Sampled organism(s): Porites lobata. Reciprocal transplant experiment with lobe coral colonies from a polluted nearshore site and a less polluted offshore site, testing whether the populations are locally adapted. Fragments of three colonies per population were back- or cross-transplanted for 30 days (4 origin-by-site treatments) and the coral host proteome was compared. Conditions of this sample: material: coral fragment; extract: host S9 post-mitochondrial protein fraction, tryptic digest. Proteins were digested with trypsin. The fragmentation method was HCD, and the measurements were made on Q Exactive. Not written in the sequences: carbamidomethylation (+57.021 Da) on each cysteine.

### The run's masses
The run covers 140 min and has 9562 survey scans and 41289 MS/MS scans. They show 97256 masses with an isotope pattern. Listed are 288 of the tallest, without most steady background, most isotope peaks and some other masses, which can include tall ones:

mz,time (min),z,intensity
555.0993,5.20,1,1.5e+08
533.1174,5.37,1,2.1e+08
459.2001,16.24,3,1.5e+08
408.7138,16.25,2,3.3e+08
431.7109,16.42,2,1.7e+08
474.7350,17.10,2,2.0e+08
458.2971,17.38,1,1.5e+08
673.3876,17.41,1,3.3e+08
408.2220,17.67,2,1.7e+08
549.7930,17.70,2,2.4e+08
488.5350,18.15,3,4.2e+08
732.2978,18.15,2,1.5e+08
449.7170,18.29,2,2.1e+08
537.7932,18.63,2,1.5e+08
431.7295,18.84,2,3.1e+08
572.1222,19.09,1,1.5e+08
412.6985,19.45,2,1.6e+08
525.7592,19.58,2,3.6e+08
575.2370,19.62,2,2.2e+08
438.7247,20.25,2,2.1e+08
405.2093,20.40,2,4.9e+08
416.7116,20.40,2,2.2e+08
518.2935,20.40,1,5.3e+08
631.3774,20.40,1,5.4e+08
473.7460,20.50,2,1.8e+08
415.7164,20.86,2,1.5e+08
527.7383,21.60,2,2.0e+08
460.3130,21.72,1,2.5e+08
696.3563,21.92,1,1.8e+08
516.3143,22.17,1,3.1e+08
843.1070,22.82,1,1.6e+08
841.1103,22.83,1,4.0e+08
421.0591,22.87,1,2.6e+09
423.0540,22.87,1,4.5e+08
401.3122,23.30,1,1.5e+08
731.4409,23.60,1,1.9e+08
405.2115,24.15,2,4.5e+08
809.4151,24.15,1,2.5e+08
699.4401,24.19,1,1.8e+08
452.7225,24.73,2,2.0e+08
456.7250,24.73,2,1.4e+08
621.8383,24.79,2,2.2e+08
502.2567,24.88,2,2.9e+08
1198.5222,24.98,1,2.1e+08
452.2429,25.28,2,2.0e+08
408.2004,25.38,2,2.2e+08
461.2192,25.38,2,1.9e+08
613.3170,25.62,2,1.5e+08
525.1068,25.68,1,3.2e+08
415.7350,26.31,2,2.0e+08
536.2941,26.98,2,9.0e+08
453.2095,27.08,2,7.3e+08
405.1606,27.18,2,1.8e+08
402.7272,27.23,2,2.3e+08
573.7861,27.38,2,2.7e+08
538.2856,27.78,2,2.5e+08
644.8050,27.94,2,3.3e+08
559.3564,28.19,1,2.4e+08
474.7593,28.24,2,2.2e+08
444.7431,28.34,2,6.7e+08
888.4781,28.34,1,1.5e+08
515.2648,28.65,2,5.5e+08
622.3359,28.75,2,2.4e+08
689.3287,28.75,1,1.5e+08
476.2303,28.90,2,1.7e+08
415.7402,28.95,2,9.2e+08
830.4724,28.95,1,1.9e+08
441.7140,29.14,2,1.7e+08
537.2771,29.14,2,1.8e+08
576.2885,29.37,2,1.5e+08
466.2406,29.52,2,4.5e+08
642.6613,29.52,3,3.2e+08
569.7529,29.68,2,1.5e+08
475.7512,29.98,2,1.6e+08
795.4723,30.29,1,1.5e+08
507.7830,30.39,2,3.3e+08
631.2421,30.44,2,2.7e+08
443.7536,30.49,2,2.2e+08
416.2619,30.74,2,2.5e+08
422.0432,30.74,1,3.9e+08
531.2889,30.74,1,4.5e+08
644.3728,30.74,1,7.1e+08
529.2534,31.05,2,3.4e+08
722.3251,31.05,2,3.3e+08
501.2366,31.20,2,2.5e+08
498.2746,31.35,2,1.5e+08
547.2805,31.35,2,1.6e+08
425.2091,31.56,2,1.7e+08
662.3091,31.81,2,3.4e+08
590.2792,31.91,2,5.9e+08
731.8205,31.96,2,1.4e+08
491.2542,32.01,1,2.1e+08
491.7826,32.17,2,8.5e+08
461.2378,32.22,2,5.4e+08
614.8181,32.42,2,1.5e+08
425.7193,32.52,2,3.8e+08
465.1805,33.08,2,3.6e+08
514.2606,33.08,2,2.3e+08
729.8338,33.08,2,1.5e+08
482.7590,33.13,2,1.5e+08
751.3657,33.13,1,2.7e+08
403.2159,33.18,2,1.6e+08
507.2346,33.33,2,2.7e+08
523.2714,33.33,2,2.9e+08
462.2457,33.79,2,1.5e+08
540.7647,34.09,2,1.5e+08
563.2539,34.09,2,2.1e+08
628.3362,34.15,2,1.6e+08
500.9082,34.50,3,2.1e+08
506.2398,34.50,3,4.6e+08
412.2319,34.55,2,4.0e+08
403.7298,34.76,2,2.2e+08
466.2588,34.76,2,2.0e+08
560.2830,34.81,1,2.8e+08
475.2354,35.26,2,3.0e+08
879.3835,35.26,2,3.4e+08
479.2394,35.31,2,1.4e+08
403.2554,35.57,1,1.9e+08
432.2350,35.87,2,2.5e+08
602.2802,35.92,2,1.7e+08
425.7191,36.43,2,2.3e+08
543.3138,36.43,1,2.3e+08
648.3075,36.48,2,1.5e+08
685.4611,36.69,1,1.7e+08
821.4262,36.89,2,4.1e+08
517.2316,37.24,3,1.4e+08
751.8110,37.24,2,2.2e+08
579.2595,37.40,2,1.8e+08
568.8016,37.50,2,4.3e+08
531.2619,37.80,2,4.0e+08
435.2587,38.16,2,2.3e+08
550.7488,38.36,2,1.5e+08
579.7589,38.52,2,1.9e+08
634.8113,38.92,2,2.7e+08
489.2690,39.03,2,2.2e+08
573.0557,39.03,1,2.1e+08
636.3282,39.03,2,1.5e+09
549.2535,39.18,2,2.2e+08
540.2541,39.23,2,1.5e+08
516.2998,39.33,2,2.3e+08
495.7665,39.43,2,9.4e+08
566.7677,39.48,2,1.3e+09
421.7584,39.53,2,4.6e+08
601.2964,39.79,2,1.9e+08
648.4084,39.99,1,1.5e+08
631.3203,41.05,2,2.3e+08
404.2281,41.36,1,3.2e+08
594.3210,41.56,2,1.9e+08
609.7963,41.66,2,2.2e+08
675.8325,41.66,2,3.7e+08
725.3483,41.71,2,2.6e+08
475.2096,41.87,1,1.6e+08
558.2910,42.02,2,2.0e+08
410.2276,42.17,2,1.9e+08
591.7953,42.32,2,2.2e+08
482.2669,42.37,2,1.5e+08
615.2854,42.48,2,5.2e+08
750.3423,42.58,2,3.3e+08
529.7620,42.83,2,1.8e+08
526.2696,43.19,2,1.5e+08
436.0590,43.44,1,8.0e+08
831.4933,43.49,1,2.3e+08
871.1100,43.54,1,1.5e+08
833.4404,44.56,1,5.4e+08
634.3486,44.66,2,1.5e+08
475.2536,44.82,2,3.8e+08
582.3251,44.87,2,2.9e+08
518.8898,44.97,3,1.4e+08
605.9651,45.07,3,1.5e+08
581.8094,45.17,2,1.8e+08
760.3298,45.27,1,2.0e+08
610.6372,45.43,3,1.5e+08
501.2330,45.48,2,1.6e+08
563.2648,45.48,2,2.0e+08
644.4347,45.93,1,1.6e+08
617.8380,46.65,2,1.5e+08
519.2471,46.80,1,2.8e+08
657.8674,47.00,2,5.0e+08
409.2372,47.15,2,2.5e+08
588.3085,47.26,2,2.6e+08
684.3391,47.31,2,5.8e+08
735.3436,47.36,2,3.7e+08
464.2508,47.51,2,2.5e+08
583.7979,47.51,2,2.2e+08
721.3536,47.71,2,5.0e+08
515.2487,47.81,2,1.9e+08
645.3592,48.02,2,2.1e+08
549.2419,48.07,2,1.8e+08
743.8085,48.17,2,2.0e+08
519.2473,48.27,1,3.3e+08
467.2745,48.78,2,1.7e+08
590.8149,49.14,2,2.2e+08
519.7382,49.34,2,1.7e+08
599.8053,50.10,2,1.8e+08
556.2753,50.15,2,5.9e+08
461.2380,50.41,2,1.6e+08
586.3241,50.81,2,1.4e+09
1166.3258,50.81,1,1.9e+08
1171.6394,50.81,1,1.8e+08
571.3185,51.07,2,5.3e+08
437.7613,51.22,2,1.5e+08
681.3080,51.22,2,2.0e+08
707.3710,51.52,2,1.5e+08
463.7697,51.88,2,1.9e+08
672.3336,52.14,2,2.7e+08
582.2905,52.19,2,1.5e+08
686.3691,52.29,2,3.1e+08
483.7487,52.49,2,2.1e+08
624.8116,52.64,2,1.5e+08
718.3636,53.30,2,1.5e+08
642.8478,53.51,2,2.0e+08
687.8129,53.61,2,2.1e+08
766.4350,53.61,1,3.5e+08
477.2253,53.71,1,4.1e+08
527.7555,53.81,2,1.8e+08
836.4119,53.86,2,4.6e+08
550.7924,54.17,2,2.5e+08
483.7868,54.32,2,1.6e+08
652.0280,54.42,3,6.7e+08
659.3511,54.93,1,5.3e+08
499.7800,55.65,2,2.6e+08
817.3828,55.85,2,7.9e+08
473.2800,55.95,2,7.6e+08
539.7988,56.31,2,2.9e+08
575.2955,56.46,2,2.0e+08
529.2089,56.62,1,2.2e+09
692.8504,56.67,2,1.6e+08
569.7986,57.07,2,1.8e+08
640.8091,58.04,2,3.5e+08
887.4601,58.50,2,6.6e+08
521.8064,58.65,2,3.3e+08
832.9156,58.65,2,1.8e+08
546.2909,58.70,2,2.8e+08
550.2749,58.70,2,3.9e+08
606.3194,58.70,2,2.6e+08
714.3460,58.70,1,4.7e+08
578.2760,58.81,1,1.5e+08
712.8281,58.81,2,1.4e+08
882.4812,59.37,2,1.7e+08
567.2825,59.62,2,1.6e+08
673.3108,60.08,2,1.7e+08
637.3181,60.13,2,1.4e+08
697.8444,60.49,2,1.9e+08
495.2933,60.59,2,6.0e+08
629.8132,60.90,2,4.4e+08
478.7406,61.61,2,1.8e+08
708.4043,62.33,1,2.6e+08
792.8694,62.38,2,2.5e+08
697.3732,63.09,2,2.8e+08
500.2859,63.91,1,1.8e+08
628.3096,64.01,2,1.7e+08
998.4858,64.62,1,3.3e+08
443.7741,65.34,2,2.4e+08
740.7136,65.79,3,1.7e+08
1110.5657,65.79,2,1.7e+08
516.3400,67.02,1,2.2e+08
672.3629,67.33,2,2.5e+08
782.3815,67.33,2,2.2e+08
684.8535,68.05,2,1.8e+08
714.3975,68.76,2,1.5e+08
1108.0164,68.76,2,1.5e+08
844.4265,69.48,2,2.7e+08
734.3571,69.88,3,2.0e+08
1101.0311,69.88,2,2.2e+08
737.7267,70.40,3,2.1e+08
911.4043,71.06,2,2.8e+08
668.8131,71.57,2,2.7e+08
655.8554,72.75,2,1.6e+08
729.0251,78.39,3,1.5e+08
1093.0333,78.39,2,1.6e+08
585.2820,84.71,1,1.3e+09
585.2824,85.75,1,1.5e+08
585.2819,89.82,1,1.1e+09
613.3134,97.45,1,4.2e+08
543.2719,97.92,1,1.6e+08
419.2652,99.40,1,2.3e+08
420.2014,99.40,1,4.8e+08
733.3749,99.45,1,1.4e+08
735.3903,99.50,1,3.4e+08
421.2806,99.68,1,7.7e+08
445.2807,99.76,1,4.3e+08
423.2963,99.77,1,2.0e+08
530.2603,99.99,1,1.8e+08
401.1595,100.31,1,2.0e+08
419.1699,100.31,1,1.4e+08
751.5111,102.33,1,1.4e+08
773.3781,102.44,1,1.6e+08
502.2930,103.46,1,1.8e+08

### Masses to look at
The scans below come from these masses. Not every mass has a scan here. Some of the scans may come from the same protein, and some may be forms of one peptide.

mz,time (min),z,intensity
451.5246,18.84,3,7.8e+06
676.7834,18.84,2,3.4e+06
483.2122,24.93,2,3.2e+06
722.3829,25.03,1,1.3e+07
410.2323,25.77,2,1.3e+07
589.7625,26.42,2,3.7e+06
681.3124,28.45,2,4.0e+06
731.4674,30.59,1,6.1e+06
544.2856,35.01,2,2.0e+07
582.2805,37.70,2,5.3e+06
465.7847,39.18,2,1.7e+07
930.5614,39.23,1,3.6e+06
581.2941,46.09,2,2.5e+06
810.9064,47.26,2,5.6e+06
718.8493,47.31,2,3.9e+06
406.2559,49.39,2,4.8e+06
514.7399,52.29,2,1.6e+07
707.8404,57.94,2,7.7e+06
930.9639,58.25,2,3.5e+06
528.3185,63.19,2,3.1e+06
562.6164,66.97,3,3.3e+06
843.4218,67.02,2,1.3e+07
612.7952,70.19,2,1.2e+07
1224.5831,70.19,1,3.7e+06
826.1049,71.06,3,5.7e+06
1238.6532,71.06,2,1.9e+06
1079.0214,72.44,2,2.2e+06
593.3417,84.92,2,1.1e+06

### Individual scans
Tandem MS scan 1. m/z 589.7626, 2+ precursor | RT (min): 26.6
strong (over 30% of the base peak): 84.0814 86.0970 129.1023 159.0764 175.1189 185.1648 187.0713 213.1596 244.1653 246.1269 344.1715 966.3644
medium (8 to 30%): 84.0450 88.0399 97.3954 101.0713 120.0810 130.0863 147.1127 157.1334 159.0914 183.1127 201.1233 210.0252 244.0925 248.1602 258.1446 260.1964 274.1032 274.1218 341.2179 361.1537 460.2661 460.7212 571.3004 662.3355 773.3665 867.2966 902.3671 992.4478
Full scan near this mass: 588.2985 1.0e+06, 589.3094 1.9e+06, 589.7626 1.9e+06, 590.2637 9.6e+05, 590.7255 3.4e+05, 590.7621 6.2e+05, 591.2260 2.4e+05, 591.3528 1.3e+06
Candidate: DASDQASDLEK 90%
Annotation: 147.1127: y1+, 662.3355: y6+, 992.4478: y9+, 187.0713: b2+, 274.1032: b3+, 129.1023: y1-H2O+, 130.0863: y1-NH3+, 258.1446: y2-H2O+, 773.3665: y7-NH3+, 88.0399: a1+, 159.0764: a2+, 84.0450: Imm-E-H2O, 84.0814: Imm-K-NH3, 86.0970: Imm-L/I, 101.0713: Imm-Q

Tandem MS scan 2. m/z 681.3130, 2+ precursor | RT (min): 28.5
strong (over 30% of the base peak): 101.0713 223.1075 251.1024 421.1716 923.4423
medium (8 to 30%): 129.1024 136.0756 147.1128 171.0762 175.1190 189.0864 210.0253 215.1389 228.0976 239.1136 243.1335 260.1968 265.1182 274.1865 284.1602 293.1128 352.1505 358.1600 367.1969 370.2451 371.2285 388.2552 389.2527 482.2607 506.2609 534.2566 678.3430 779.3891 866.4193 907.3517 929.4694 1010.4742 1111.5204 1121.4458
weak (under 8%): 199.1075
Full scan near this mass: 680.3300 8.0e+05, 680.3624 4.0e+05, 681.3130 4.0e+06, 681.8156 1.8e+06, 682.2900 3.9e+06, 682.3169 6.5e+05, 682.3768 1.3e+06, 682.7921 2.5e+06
Candidate: SYTSGSTSSDTLR 99%
Annotation: 175.1190: y1+, 389.2527: y3+, 678.3430: y6+, 779.3891: y7+, 866.4193: y8+, 923.4423: y9+, 1010.4742: y10+, 1111.5204: y11+, 251.1024: b2+, 352.1505: b3+, 421.1716: b4-H2O+, 223.1075: a2+, 171.0762: internal TS-H2O, 189.0864: internal TS, 215.1389: internal TL, 265.1182: internal YT, 136.0756: Imm-Y

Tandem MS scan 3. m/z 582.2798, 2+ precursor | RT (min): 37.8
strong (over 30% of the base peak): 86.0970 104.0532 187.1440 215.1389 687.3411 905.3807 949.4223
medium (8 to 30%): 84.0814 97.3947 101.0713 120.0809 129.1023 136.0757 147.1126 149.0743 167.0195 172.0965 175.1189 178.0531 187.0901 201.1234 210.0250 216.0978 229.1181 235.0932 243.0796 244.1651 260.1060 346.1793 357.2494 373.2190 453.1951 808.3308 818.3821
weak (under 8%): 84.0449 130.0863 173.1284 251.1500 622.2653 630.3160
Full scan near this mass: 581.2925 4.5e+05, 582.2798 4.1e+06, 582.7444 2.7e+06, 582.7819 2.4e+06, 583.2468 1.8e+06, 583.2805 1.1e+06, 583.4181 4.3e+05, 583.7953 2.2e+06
Candidate: TIMMGGAEPTR 99%
Annotation: 175.1189: y1+, 373.2190: y3+, 630.3160: y6+, 687.3411: y7+, 818.3821: y8+, 949.4223: y9+, 215.1389: b2+, 346.1793: b3+, 187.1440: a2+, 84.0449: Imm-E-H2O, 86.0970: Imm-L/I, 104.0532: Imm-M

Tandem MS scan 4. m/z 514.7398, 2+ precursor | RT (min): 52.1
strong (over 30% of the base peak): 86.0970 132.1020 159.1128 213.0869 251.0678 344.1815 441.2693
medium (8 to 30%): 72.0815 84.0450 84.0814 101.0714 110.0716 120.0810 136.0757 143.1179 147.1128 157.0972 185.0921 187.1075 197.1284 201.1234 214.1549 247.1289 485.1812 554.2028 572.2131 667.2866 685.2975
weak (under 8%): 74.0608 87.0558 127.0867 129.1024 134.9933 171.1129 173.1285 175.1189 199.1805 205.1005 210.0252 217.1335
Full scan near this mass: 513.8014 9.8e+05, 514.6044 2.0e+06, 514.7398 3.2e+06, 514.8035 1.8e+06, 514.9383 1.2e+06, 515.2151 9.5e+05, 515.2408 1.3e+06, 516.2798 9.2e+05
Candidate: TMDHSIPDL 99%
Annotation: 132.1020: y1+, 247.1289: y2+, 344.1815: y3+, 485.1812: b4+, 572.2131: b5+, 685.2975: b6+, 554.2028: b5-H2O+, 667.2866: b6-H2O+, 74.0608: a1+, 205.1005: a2+, 173.1285: internal SI-CO, 185.0921: internal PD-CO, 201.1234: internal SI, 213.0869: internal PD, 86.0970: Imm-L/I, 110.0716: Imm-H

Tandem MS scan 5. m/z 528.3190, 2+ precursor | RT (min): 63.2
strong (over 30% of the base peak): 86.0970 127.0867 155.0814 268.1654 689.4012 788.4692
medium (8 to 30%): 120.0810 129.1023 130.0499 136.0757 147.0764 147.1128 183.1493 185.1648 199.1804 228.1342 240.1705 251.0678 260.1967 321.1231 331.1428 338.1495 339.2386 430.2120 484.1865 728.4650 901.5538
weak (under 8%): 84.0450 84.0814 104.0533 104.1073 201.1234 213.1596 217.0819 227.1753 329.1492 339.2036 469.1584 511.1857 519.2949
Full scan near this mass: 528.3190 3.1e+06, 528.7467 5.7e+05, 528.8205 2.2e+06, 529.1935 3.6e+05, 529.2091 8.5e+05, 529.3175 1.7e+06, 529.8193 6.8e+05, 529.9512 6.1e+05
Candidate: GPLVGLCVLK 99%
Annotation: 147.1128: y1+, 260.1967: y2+, 519.2949: y4+, 689.4012: y6+, 788.4692: y7+, 901.5538: y8+, 155.0814: b2+, 268.1654: b3+, 129.1023: y1-H2O+, 127.0867: a2+, 240.1705: a3+, 185.1648: internal LV-CO, 213.1596: internal LV, 331.1428: internal GLC, 430.2120: internal VGLC, 84.0814: Imm-K-NH3, 86.0970: Imm-L/I

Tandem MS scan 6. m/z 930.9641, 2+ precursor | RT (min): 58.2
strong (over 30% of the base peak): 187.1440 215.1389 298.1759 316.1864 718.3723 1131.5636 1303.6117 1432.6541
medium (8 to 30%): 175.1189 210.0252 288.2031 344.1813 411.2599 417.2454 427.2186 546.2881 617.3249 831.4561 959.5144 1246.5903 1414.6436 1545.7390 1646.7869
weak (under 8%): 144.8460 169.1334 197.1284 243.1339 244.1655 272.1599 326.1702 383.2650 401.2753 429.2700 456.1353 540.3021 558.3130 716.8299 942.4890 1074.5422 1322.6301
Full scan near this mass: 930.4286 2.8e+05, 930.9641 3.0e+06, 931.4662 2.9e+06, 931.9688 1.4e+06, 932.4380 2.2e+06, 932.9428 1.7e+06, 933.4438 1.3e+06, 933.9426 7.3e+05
Candidate: TITIEGDGDQLTAEELR 99%
Annotation: 175.1189: y1+, 288.2031: y2+, 417.2454: y3+, 546.2881: y4+, 617.3249: y5+, 718.3723: y6+, 831.4561: y7+, 959.5144: y8+, 1074.5422: y9+, 1131.5636: y10+, 1246.5903: y11+, 1303.6117: y12+, 1432.6541: y13+, 716.8299: y13++, 1545.7390: y14+, 1646.7869: y15+, 215.1389: b2+, 316.1864: b3+, 429.2700: b4+, 558.3130: b5+, 942.4890: y8-NH3+, 1414.6436: y13-H2O+, 197.1284: b2-H2O+, 298.1759: b3-H2O+, 411.2599: b4-H2O+, 540.3021: b5-H2O+, 187.1440: a2+, 401.2753: a4+, 243.1339: internal IE, 326.1702: internal TIE-H2O, 344.1813: internal TIE

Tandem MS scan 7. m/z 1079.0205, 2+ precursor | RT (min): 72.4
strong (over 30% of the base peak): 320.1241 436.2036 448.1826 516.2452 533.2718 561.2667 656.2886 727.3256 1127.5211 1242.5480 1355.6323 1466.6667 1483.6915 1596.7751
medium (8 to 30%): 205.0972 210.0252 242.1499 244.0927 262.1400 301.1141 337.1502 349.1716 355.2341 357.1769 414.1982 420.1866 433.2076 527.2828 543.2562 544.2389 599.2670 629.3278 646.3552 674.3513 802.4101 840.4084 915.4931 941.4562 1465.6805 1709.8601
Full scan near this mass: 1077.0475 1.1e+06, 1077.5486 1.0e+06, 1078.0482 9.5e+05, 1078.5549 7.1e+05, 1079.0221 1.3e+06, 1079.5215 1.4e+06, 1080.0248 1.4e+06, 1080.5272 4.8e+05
Candidate: FGDQILQIDGETLAGYSSDK 99%
Annotation: 262.1400: y2+, 349.1716: y3+, 436.2036: y4+, 599.2670: y5+, 656.2886: y6+, 727.3256: y7+, 840.4084: y8+, 941.4562: y9+, 1127.5211: y11+, 1242.5480: y12+, 1355.6323: y13+, 1483.6915: y14+, 1596.7751: y15+, 1709.8601: y16+, 205.0972: b2+, 320.1241: b3+, 448.1826: b4+, 561.2667: b5+, 674.3513: b6+, 802.4101: b7+, 915.4931: b8+, 1465.6805: y14-H2O+, 1466.6667: y14-NH3+, 543.2562: b5-H2O+, 544.2389: b5-NH3+, 420.1866: a4+, 533.2718: a5+, 646.3552: a6+, 242.1499: internal QI, 244.0927: internal DQ, 301.1141: internal GDQ, 355.2341: internal QIL, 357.1769: internal DQI, 414.1982: internal GDQI

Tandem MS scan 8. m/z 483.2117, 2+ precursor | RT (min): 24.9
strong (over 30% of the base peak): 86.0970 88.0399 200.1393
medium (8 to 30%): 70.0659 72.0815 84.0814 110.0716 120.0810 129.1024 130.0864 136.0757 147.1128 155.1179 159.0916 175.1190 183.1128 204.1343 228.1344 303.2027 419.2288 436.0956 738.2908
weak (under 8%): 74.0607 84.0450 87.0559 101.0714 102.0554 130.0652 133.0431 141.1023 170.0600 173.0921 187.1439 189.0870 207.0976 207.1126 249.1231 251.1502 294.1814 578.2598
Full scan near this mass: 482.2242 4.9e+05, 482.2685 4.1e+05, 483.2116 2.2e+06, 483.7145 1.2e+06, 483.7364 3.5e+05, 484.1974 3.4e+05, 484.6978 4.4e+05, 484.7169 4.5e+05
Candidate: NICCDVGK 99%
Annotation: 147.1128: y1+, 204.1343: y2+, 303.2027: y3+, 578.2598: y5+, 738.2908: y6+, 228.1344: b2+, 129.1024: y1-H2O+, 130.0864: y1-NH3+, 87.0559: a1+, 200.1393: a2+, 436.0956: internal CCD, 72.0815: Imm-V, 84.0814: Imm-K-NH3, 86.0970: Imm-L/I, 88.0399: Imm-D, 133.0431: Imm-C(cam)

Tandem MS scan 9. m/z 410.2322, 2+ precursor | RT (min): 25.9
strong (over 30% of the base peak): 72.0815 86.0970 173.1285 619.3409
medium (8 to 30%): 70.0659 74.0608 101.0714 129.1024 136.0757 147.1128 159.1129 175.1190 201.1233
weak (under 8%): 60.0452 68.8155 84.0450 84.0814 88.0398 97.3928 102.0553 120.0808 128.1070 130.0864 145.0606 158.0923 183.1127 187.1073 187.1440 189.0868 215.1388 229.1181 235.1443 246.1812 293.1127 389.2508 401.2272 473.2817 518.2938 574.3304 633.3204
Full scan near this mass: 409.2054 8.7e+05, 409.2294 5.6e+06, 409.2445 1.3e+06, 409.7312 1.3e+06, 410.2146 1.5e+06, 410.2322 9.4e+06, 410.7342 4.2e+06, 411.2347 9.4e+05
Candidate: TVTETLR 65%
Annotation: 175.1190: y1+, 389.2508: y3+, 518.2938: y4+, 619.3409: y5+, 201.1233: b2+, 158.0923: y1-NH3+, 183.1127: b2-H2O+, 74.0608: a1+, 173.1285: a2+, 401.2272: parent-H2O++, 187.1440: internal TL-CO, 215.1388: internal TL, 72.0815: Imm-V, 84.0450: Imm-E-H2O, 86.0970: Imm-L/I, 102.0553: Imm-E

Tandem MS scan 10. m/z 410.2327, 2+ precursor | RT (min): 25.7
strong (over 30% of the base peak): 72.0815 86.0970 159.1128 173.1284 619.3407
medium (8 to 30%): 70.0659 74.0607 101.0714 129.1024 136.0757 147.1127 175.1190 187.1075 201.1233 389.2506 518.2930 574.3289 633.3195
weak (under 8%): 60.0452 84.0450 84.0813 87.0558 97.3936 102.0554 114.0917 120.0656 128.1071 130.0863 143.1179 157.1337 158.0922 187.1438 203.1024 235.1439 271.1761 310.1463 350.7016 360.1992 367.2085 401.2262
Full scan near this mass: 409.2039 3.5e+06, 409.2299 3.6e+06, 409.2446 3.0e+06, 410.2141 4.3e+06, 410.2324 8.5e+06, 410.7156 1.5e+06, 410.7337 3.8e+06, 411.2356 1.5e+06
Candidate: TVTETLR 70%
Annotation: 175.1190: y1+, 389.2506: y3+, 518.2930: y4+, 619.3407: y5+, 201.1233: b2+, 158.0922: y1-NH3+, 271.1761: y2-NH3+, 350.7016: y6-H2O++, 74.0607: a1+, 173.1284: a2+, 401.2262: parent-H2O++, 72.0815: Imm-V, 84.0450: Imm-E-H2O, 86.0970: Imm-L/I, 102.0554: Imm-E

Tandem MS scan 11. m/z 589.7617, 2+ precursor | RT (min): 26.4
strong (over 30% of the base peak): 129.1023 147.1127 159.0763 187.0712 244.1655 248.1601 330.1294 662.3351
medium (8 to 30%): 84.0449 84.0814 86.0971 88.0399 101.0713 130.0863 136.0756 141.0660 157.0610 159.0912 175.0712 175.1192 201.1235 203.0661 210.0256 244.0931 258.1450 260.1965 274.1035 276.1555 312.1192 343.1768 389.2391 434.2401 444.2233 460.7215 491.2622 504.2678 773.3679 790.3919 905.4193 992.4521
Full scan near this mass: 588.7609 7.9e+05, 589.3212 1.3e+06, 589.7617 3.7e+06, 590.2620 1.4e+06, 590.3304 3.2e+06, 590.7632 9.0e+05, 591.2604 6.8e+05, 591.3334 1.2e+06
Same precursor as scan 1 and at about the same time. Shared peaks include scan 1's b2+, b3+, y1+, y6+ and y9+.
Candidate: DASDQASDLEK 99%
Annotation: 147.1127: y1+, 276.1555: y2+, 389.2391: y3+, 504.2678: y4+, 662.3351: y6+, 790.3919: y7+, 905.4193: y8+, 992.4521: y9+, 187.0712: b2+, 274.1035: b3+, 129.1023: y1-H2O+, 130.0863: y1-NH3+, 258.1450: y2-H2O+, 773.3679: y7-NH3+, 88.0399: a1+, 159.0763: a2+, 175.0712: internal SD-CO, 203.0661: internal SD, 244.0931: internal DQ, 84.0449: Imm-E-H2O, 84.0814: Imm-K-NH3, 86.0971: Imm-L/I, 101.0713: Imm-Q

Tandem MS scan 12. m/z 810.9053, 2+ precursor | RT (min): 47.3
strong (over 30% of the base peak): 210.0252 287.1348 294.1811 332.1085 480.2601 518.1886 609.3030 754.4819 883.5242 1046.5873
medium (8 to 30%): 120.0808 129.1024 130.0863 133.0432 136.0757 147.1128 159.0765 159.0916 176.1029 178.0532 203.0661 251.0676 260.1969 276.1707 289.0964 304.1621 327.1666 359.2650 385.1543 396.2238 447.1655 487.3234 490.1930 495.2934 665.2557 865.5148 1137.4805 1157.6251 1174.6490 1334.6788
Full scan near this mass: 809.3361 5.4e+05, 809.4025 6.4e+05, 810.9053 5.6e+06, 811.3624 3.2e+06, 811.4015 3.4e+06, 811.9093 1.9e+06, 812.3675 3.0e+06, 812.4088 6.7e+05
Candidate: TGQCQYEPAVQVIK 99%
Annotation: 147.1128: y1+, 260.1969: y2+, 359.2650: y3+, 487.3234: y4+, 754.4819: y7+, 883.5242: y8+, 1046.5873: y9+, 1174.6490: y10+, 1334.6788: y11+, 159.0765: b2+, 287.1348: b3+, 447.1655: b4+, 129.1024: y1-H2O+, 130.0863: y1-NH3+, 865.5148: y8-H2O+, 1157.6251: y10-NH3+, 289.0964: internal QC, 396.2238: internal PAVQ, 495.2934: internal PAVQV, 133.0432: Imm-C(cam), 136.0757: Imm-Y

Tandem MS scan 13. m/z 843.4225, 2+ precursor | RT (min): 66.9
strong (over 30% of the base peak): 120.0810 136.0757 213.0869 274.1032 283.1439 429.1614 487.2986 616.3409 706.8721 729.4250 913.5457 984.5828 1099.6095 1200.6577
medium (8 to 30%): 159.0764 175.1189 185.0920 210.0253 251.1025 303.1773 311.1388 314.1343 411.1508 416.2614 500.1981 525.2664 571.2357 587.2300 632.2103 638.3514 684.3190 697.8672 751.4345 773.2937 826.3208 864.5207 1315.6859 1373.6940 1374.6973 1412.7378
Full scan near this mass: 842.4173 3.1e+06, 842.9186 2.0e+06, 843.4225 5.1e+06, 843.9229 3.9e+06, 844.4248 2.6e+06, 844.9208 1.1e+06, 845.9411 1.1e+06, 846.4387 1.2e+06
Candidate: TGDPDTDAAILEAIQR 99%
Annotation: 175.1189: y1+, 303.1773: y2+, 416.2614: y3+, 487.2986: y4+, 616.3409: y5+, 729.4250: y6+, 913.5457: y8+, 984.5828: y9+, 1099.6095: y10+, 1200.6577: y11+, 1315.6859: y12+, 1412.7378: y13+, 706.8721: y13++, 159.0764: b2+, 274.1032: b3+, 587.2300: b6+, 773.2937: b8+, 697.8672: y13-H2O++, 826.3208: b9-H2O+, 185.0920: internal DP-CO, 213.0869: internal DP, 314.1343: internal PDT, 429.1614: internal DPDT, 500.1981: internal PDTDA, 571.2357: internal PDTDAA
Likely interfering peptide: FYSGDSYIILNTYK, 2+, precursor 842.42. Ions: 311.1388: b2+, 525.2664: y4+, 638.3514: y5+, 751.4345: y6+, 864.5207: y7+, 1373.6940: y12+

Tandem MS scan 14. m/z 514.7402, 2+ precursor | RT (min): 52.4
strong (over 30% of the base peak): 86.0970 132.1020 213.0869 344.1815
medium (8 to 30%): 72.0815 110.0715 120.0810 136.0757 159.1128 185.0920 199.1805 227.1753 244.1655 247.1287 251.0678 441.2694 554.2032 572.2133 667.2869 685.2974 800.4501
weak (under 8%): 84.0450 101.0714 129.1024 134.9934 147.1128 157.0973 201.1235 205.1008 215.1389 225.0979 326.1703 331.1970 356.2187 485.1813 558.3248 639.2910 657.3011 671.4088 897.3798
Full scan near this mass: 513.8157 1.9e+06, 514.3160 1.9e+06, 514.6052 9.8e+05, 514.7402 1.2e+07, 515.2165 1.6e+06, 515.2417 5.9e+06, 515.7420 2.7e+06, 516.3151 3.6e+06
The same precursor as scan 4 and at about the same time. Shared peaks include that scan's b4+, b5+, b6+, y1+, y2+ and y3+.
Candidate: TMDHSIPDL 99%
Annotation: 132.1020: y1+, 247.1287: y2+, 344.1815: y3+, 485.1813: b4+, 572.2133: b5+, 685.2974: b6+, 897.3798: b8+, 326.1703: y3-H2O+, 554.2032: b5-H2O+, 667.2869: b6-H2O+, 205.1008: a2+, 657.3011: a6+, 185.0920: internal PD-CO, 201.1235: internal SI, 213.0869: internal PD, 225.0979: internal HS, 86.0970: Imm-L/I, 110.0715: Imm-H

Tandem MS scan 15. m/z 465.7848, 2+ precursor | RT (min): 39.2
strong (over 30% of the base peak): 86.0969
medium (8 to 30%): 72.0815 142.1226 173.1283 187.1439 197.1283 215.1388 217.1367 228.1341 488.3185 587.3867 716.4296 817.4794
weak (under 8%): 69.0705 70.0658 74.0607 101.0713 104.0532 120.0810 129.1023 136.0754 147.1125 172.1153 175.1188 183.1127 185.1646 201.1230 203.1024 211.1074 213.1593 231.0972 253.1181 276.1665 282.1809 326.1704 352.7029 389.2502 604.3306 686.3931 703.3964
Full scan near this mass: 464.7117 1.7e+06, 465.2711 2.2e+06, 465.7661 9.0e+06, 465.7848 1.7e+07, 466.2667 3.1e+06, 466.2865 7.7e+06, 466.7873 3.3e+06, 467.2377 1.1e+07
Candidate: ITEVVITR 99%
Annotation: 175.1188: y1+, 276.1665: y2+, 389.2502: y3+, 488.3185: y4+, 587.3867: y5+, 716.4296: y6+, 817.4794: y7+, 215.1388: b2+, 197.1283: b2-H2O+, 326.1704: b3-H2O+, 187.1439: a2+, 185.1646: internal VI-CO, 203.1024: internal TE-CO, 213.1593: internal VI, 231.0972: internal TE, 72.0815: Imm-V, 74.0607: Imm-T, 86.0969: Imm-L/I

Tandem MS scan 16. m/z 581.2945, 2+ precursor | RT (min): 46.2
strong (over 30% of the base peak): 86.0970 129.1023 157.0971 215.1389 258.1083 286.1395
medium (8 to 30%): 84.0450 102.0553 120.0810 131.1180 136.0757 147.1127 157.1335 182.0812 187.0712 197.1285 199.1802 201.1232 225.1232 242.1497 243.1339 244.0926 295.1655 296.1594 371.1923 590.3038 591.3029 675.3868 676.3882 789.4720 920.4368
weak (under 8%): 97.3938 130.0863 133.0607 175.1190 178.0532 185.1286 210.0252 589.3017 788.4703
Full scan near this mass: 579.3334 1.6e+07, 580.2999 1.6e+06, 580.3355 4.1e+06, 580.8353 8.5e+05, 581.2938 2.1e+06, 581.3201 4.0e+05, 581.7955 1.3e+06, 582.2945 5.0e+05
Candidate: LQEWIESEK 50%
Annotation: 147.1127: y1+, 920.4368: y7+, 242.1497: b2+, 371.1923: b3+, 129.1023: y1-H2O+, 130.0863: y1-NH3+, 225.1232: b2-NH3+, 84.0450: Imm-E-H2O, 86.0970: Imm-L/I, 102.0553: Imm-E

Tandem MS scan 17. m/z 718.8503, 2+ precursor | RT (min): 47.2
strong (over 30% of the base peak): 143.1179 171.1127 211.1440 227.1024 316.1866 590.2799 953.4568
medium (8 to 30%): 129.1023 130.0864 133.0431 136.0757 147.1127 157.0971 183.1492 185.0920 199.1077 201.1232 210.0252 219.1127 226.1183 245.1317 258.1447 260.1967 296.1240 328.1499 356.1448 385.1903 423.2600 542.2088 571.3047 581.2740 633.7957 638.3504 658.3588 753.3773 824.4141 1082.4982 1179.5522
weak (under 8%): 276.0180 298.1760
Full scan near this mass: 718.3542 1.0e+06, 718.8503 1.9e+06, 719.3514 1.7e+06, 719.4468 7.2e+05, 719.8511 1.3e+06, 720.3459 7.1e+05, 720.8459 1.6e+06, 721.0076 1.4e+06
Candidate: GLSPEEADSQYLK 99%
Annotation: 147.1127: y1+, 260.1967: y2+, 423.2600: y3+, 638.3504: y5+, 753.3773: y6+, 824.4141: y7+, 953.4568: y8+, 1082.4982: y9+, 1179.5522: y10+, 590.2799: y10++, 633.7957: y11++, 171.1127: b2+, 258.1447: b3+, 129.1023: y1-H2O+, 130.0864: y1-NH3+, 581.2740: y10-H2O++, 143.1179: a2+, 157.0971: internal SP-CO, 185.0920: internal SP, 199.1077: internal PE-CO, 201.1232: internal LS, 227.1024: internal PE, 298.1760: internal LSP, 356.1448: internal PEE, 542.2088: internal PEEAD, 136.0757: Imm-Y

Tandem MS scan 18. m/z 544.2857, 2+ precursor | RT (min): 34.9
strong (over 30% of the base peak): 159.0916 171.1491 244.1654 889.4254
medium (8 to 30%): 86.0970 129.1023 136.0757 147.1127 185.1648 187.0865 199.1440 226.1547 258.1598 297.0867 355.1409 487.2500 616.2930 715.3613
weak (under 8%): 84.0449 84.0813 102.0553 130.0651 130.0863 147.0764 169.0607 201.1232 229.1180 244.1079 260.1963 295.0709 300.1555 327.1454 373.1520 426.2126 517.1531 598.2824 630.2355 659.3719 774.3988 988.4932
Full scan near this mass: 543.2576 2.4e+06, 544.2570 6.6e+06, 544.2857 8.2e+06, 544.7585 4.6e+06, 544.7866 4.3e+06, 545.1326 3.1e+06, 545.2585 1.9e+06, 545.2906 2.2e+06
Candidate: VVDDDGNIIK 99%
Annotation: 147.1127: y1+, 260.1963: y2+, 659.3719: y6+, 774.3988: y7+, 889.4254: y8+, 988.4932: y9+, 199.1440: b2+, 129.1023: y1-H2O+, 130.0863: y1-NH3+, 171.1491: a2+, 84.0813: Imm-K-NH3, 86.0970: Imm-L/I
Likely interfering peptide: EGWVEQDPK, 2+, precursor 544.26. Ions: 244.1654: y2+, 373.1520: b3+, 487.2500: y4+, 616.2930: y5+, 715.3613: y6+

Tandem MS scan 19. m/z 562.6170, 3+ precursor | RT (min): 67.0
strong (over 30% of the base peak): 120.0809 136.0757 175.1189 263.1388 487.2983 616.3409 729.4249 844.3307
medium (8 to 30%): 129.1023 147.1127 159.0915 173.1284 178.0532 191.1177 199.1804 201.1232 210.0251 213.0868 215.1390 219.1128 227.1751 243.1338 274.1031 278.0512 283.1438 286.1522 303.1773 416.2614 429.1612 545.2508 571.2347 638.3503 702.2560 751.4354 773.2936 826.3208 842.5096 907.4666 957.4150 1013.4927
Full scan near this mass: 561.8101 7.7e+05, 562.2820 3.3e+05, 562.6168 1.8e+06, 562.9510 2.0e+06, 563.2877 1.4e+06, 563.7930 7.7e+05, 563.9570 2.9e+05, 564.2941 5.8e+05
Same neutral mass as scan 13, in a different charge state and at about the same time. Shared peaks include scan 13's b3+, b8+, y1+, y2+, y3+, y4+, y5+ and y6+.
Candidate: TGDPDTDAAILEAIQR 99%
Annotation: 175.1189: y1+, 303.1773: y2+, 416.2614: y3+, 487.2983: y4+, 616.3409: y5+, 729.4249: y6+, 842.5096: y7+, 274.1031: b3+, 702.2560: b7+, 773.2936: b8+, 844.3307: b9+, 957.4150: b10+, 286.1522: y2-NH3+, 826.3208: b9-H2O+, 199.1804: internal IL-CO, 213.0868: internal DP, 215.1390: internal LE-CO, 227.1751: internal IL, 243.1338: internal LE, 429.1612: internal DPDT, 571.2347: internal PDTDAA

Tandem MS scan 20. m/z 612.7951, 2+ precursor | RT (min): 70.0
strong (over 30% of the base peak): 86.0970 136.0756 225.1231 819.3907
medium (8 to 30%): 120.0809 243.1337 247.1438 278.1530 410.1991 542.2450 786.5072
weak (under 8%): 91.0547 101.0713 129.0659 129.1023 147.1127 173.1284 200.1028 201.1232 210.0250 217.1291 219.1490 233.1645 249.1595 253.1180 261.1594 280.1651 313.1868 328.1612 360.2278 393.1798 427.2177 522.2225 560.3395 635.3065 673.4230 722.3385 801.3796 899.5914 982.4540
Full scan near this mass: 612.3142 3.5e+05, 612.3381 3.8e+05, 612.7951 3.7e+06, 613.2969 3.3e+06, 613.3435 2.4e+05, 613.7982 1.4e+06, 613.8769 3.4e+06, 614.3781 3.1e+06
Candidate: (+42.01)-SLYPSLEDMK 99%
Annotation: 147.1127: y1+, 278.1530: y2+, 393.1798: y3+, 522.2225: y4+, 635.3065: y5+, 722.3385: y6+, 819.3907: y7+, 410.1991: y7++, 982.4540: y8+, 243.1337: b2+, 129.1023: y1-H2O+, 801.3796: y7-H2O+, 225.1231: b2-H2O+, 173.1284: internal SL-CO, 201.1232: internal SL, 427.2177: internal PSLE, 542.2450: internal PSLED, 86.0970: Imm-L/I, 136.0756: Imm-Y

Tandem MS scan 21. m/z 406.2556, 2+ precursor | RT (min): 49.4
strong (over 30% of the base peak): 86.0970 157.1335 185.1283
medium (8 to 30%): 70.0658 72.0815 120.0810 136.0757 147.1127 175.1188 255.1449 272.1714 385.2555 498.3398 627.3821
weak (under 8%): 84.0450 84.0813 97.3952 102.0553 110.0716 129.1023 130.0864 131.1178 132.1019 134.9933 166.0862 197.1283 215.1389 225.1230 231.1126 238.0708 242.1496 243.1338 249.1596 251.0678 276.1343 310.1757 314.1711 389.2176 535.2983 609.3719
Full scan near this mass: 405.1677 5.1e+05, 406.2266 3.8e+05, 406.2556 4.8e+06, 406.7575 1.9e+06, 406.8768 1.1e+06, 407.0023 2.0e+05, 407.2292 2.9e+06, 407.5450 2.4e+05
Candidate: ALEIIPR 80%
Annotation: 175.1188: y1+, 272.1714: y2+, 385.2555: y3+, 498.3398: y4+, 627.3821: y5+, 185.1283: b2+, 314.1711: b3+, 255.1449: y2-NH3+, 609.3719: y5-H2O+, 157.1335: a2+, 215.1389: internal LE-CO, 225.1230: internal LE-H2O, 243.1338: internal LE, 70.0658: Imm-P, 84.0450: Imm-E-H2O, 86.0970: Imm-L/I, 102.0553: Imm-E

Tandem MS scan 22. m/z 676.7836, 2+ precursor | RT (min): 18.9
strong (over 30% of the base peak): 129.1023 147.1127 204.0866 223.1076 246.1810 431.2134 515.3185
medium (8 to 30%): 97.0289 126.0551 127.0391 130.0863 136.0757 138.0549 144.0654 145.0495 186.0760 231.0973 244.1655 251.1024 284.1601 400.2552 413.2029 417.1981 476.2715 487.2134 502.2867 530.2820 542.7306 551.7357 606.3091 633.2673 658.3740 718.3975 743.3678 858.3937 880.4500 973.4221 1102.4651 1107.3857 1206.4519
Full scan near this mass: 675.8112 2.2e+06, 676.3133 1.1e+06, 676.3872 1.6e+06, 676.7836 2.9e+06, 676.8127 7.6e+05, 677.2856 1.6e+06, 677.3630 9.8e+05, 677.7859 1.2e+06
Candidate: SYEDDHSSGEVK 99%
Annotation: 147.1127: y1+, 246.1810: y2+, 606.3091: y6+, 743.3678: y7+, 858.3937: y8+, 973.4221: y9+, 487.2134: y9++, 1102.4651: y10+, 551.7357: y10++, 633.2673: y11++, 251.1024: b2+, 1107.3857: b10+, 1206.4519: b11+, 129.1023: y1-H2O+, 130.0863: y1-NH3+, 542.7306: y10-H2O++, 223.1076: a2+, 136.0757: Imm-Y

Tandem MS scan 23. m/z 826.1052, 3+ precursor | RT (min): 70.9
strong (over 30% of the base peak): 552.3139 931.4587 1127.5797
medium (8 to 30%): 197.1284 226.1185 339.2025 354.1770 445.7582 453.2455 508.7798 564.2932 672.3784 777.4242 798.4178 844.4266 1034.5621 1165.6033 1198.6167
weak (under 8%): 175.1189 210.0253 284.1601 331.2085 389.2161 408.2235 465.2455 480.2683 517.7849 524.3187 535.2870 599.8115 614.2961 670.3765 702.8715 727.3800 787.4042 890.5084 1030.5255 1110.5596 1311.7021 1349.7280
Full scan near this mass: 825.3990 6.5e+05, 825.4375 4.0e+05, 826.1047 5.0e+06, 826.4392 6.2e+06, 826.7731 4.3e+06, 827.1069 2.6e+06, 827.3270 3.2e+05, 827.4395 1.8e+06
Candidate: PQGAVVPQISGMIAPVSGDNNLGVR 99%
Annotation: 175.1189: y1+, 331.2085: y3+, 672.3784: y6+, 787.4042: y7+, 844.4266: y8+, 931.4587: y9+, 1030.5255: y10+, 1127.5797: y11+, 564.2932: y11++, 1198.6167: y12+, 599.8115: y12++, 1311.7021: y13+, 226.1185: b2+, 354.1770: b4+, 453.2455: b5+, 552.3139: b6+, 777.4242: b8+, 890.5084: b9+, 1034.5621: b11+, 1165.6033: b12+, 1349.7280: b14+, 1110.5596: y11-NH3+, 535.2870: b6-NH3+, 524.3187: a6+, 197.1284: internal VP, 284.1601: internal PVS, 339.2025: internal PQI, 614.2961: internal PQISGM

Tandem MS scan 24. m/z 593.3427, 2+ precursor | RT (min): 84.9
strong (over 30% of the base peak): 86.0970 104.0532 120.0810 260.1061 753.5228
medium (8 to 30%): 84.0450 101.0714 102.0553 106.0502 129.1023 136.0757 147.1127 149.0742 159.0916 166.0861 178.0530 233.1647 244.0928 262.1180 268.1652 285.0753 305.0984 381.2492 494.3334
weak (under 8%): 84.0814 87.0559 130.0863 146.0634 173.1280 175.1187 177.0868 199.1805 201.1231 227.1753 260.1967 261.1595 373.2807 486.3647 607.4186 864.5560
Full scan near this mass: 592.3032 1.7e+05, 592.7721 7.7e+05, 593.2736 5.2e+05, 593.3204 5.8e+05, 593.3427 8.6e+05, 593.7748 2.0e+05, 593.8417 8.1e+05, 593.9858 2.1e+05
Candidate: (+42.01)-MMQPGIILLK 90%
Annotation: 147.1127: y1+, 260.1967: y2+, 373.2807: y3+, 486.3647: y4+, 753.5228: y7+, 305.0984: b2+, 129.1023: y1-H2O+, 130.0863: y1-NH3+, 864.5560: y8-NH3+, 146.0634: a1+, 199.1805: internal II-CO, 227.1753: internal II, 260.1061: internal MQ, 268.1652: internal PGI, 381.2492: internal PGII, 494.3334: internal PGIIL, 607.4186: internal PGIILL, 84.0450: Imm-Q-NH3, 84.0814: Imm-K-NH3, 86.0970: Imm-L/I, 101.0714: Imm-Q, 104.0532: Imm-M

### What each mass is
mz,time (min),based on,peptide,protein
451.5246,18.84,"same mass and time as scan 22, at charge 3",SYEDDHSSGEVK,hypoxanthine phosphoribosyltransferase (A0ABN8NTW8)
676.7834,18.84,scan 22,SYEDDHSSGEVK,hypoxanthine phosphoribosyltransferase (A0ABN8NTW8)
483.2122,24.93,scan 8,NICCDVGK,hypoxanthine phosphoribosyltransferase (A0ABN8NTW8)
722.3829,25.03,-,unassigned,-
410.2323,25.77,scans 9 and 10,TVTETLR (uncertain),"FERM domain-containing protein (A0ABN8QDV3), if the peptide is right"
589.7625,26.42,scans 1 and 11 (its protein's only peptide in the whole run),DASDQASDLEK,CSC1-like protein ERD4 (A0ABN8S016) (rests on one peptide)
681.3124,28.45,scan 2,SYTSGSTSSDTLR,FERM domain-containing protein (A0ABN8QDV3)
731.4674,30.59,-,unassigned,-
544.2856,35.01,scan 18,VVDDDGNIIK,FERM domain-containing protein (A0ABN8QDV3)
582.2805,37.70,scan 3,TIMMGGAEPTR,FERM domain-containing protein (A0ABN8QDV3)
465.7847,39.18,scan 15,ITEVVITR,FERM domain-containing protein (A0ABN8QDV3)
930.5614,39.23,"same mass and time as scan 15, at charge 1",ITEVVITR,FERM domain-containing protein (A0ABN8QDV3)
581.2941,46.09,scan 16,LQEWIESEK (only a guess),"FERM domain-containing protein (A0ABN8QDV3), if the peptide is right"
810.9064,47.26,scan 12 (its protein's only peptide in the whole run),TGQCQYEPAVQVIK,Carbohydrate-binding domain-containing protein (A0ABN8RAG9) (rests on one peptide)
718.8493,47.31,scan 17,GLSPEEADSQYLK,FERM domain-containing protein (A0ABN8QDV3)
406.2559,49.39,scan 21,ALEIIPR (uncertain),"T-complex protein 1 subunit eta (A0ABN8NPB4), if the peptide is right"
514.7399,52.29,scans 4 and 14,TMDHSIPDL,PDZ domain-containing protein (A0ABN8NTI1)
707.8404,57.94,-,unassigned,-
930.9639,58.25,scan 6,TITIEGDGDQLTAEELR,FERM domain-containing protein (A0ABN8QDV3)
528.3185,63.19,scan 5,GPLVGLCVLK,hypoxanthine phosphoribosyltransferase (A0ABN8NTW8)
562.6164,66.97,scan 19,TGDPDTDAAILEAIQR,FERM domain-containing protein (A0ABN8QDV3)
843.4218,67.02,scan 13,TGDPDTDAAILEAIQR,FERM domain-containing protein (A0ABN8QDV3)
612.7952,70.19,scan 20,(+42.01)-SLYPSLEDMK,PDZ domain-containing protein (A0ABN8NTI1)
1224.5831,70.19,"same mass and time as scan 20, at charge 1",(+42.01)-SLYPSLEDMK,PDZ domain-containing protein (A0ABN8NTI1)
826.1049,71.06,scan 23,PQGAVVPQISGMIAPVSGDNNLGVR,PDZ domain-containing protein (A0ABN8NTI1)
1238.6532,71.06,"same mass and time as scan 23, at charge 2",PQGAVVPQISGMIAPVSGDNNLGVR,PDZ domain-containing protein (A0ABN8NTI1)
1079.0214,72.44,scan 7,FGDQILQIDGETLAGYSSDK,PDZ domain-containing protein (A0ABN8NTI1)
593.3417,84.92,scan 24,(+42.01)-MMQPGIILLK,T-complex protein 1 subunit eta (A0ABN8NPB4)

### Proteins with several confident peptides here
- Scans 2, 3, 6, 13, 15, 17, 18 and 19: 7 peptides of FERM domain-containing protein (PLOB_00004995, A0ABN8QDV3). These scans cover residues 196-208, 683-695, 854-864, 881-897, 936-961 and 971-978 of its 985 residues. Scans 9, 10 and 16 may belong here too.
- Scans 4, 7, 14, 20 and 23: 4 peptides of PDZ domain-containing protein (PLOB_00027913, A0ABN8NTI1). These scans cover residues 2-11, 79-103, 153-172 and 289-297 of its 297 residues.
- Scans 5, 8 and 22: 3 peptides of hypoxanthine phosphoribosyltransferase (PLOB_00028311, A0ABN8NTW8). These scans cover residues 51-68 and 103-114 of its 335 residues.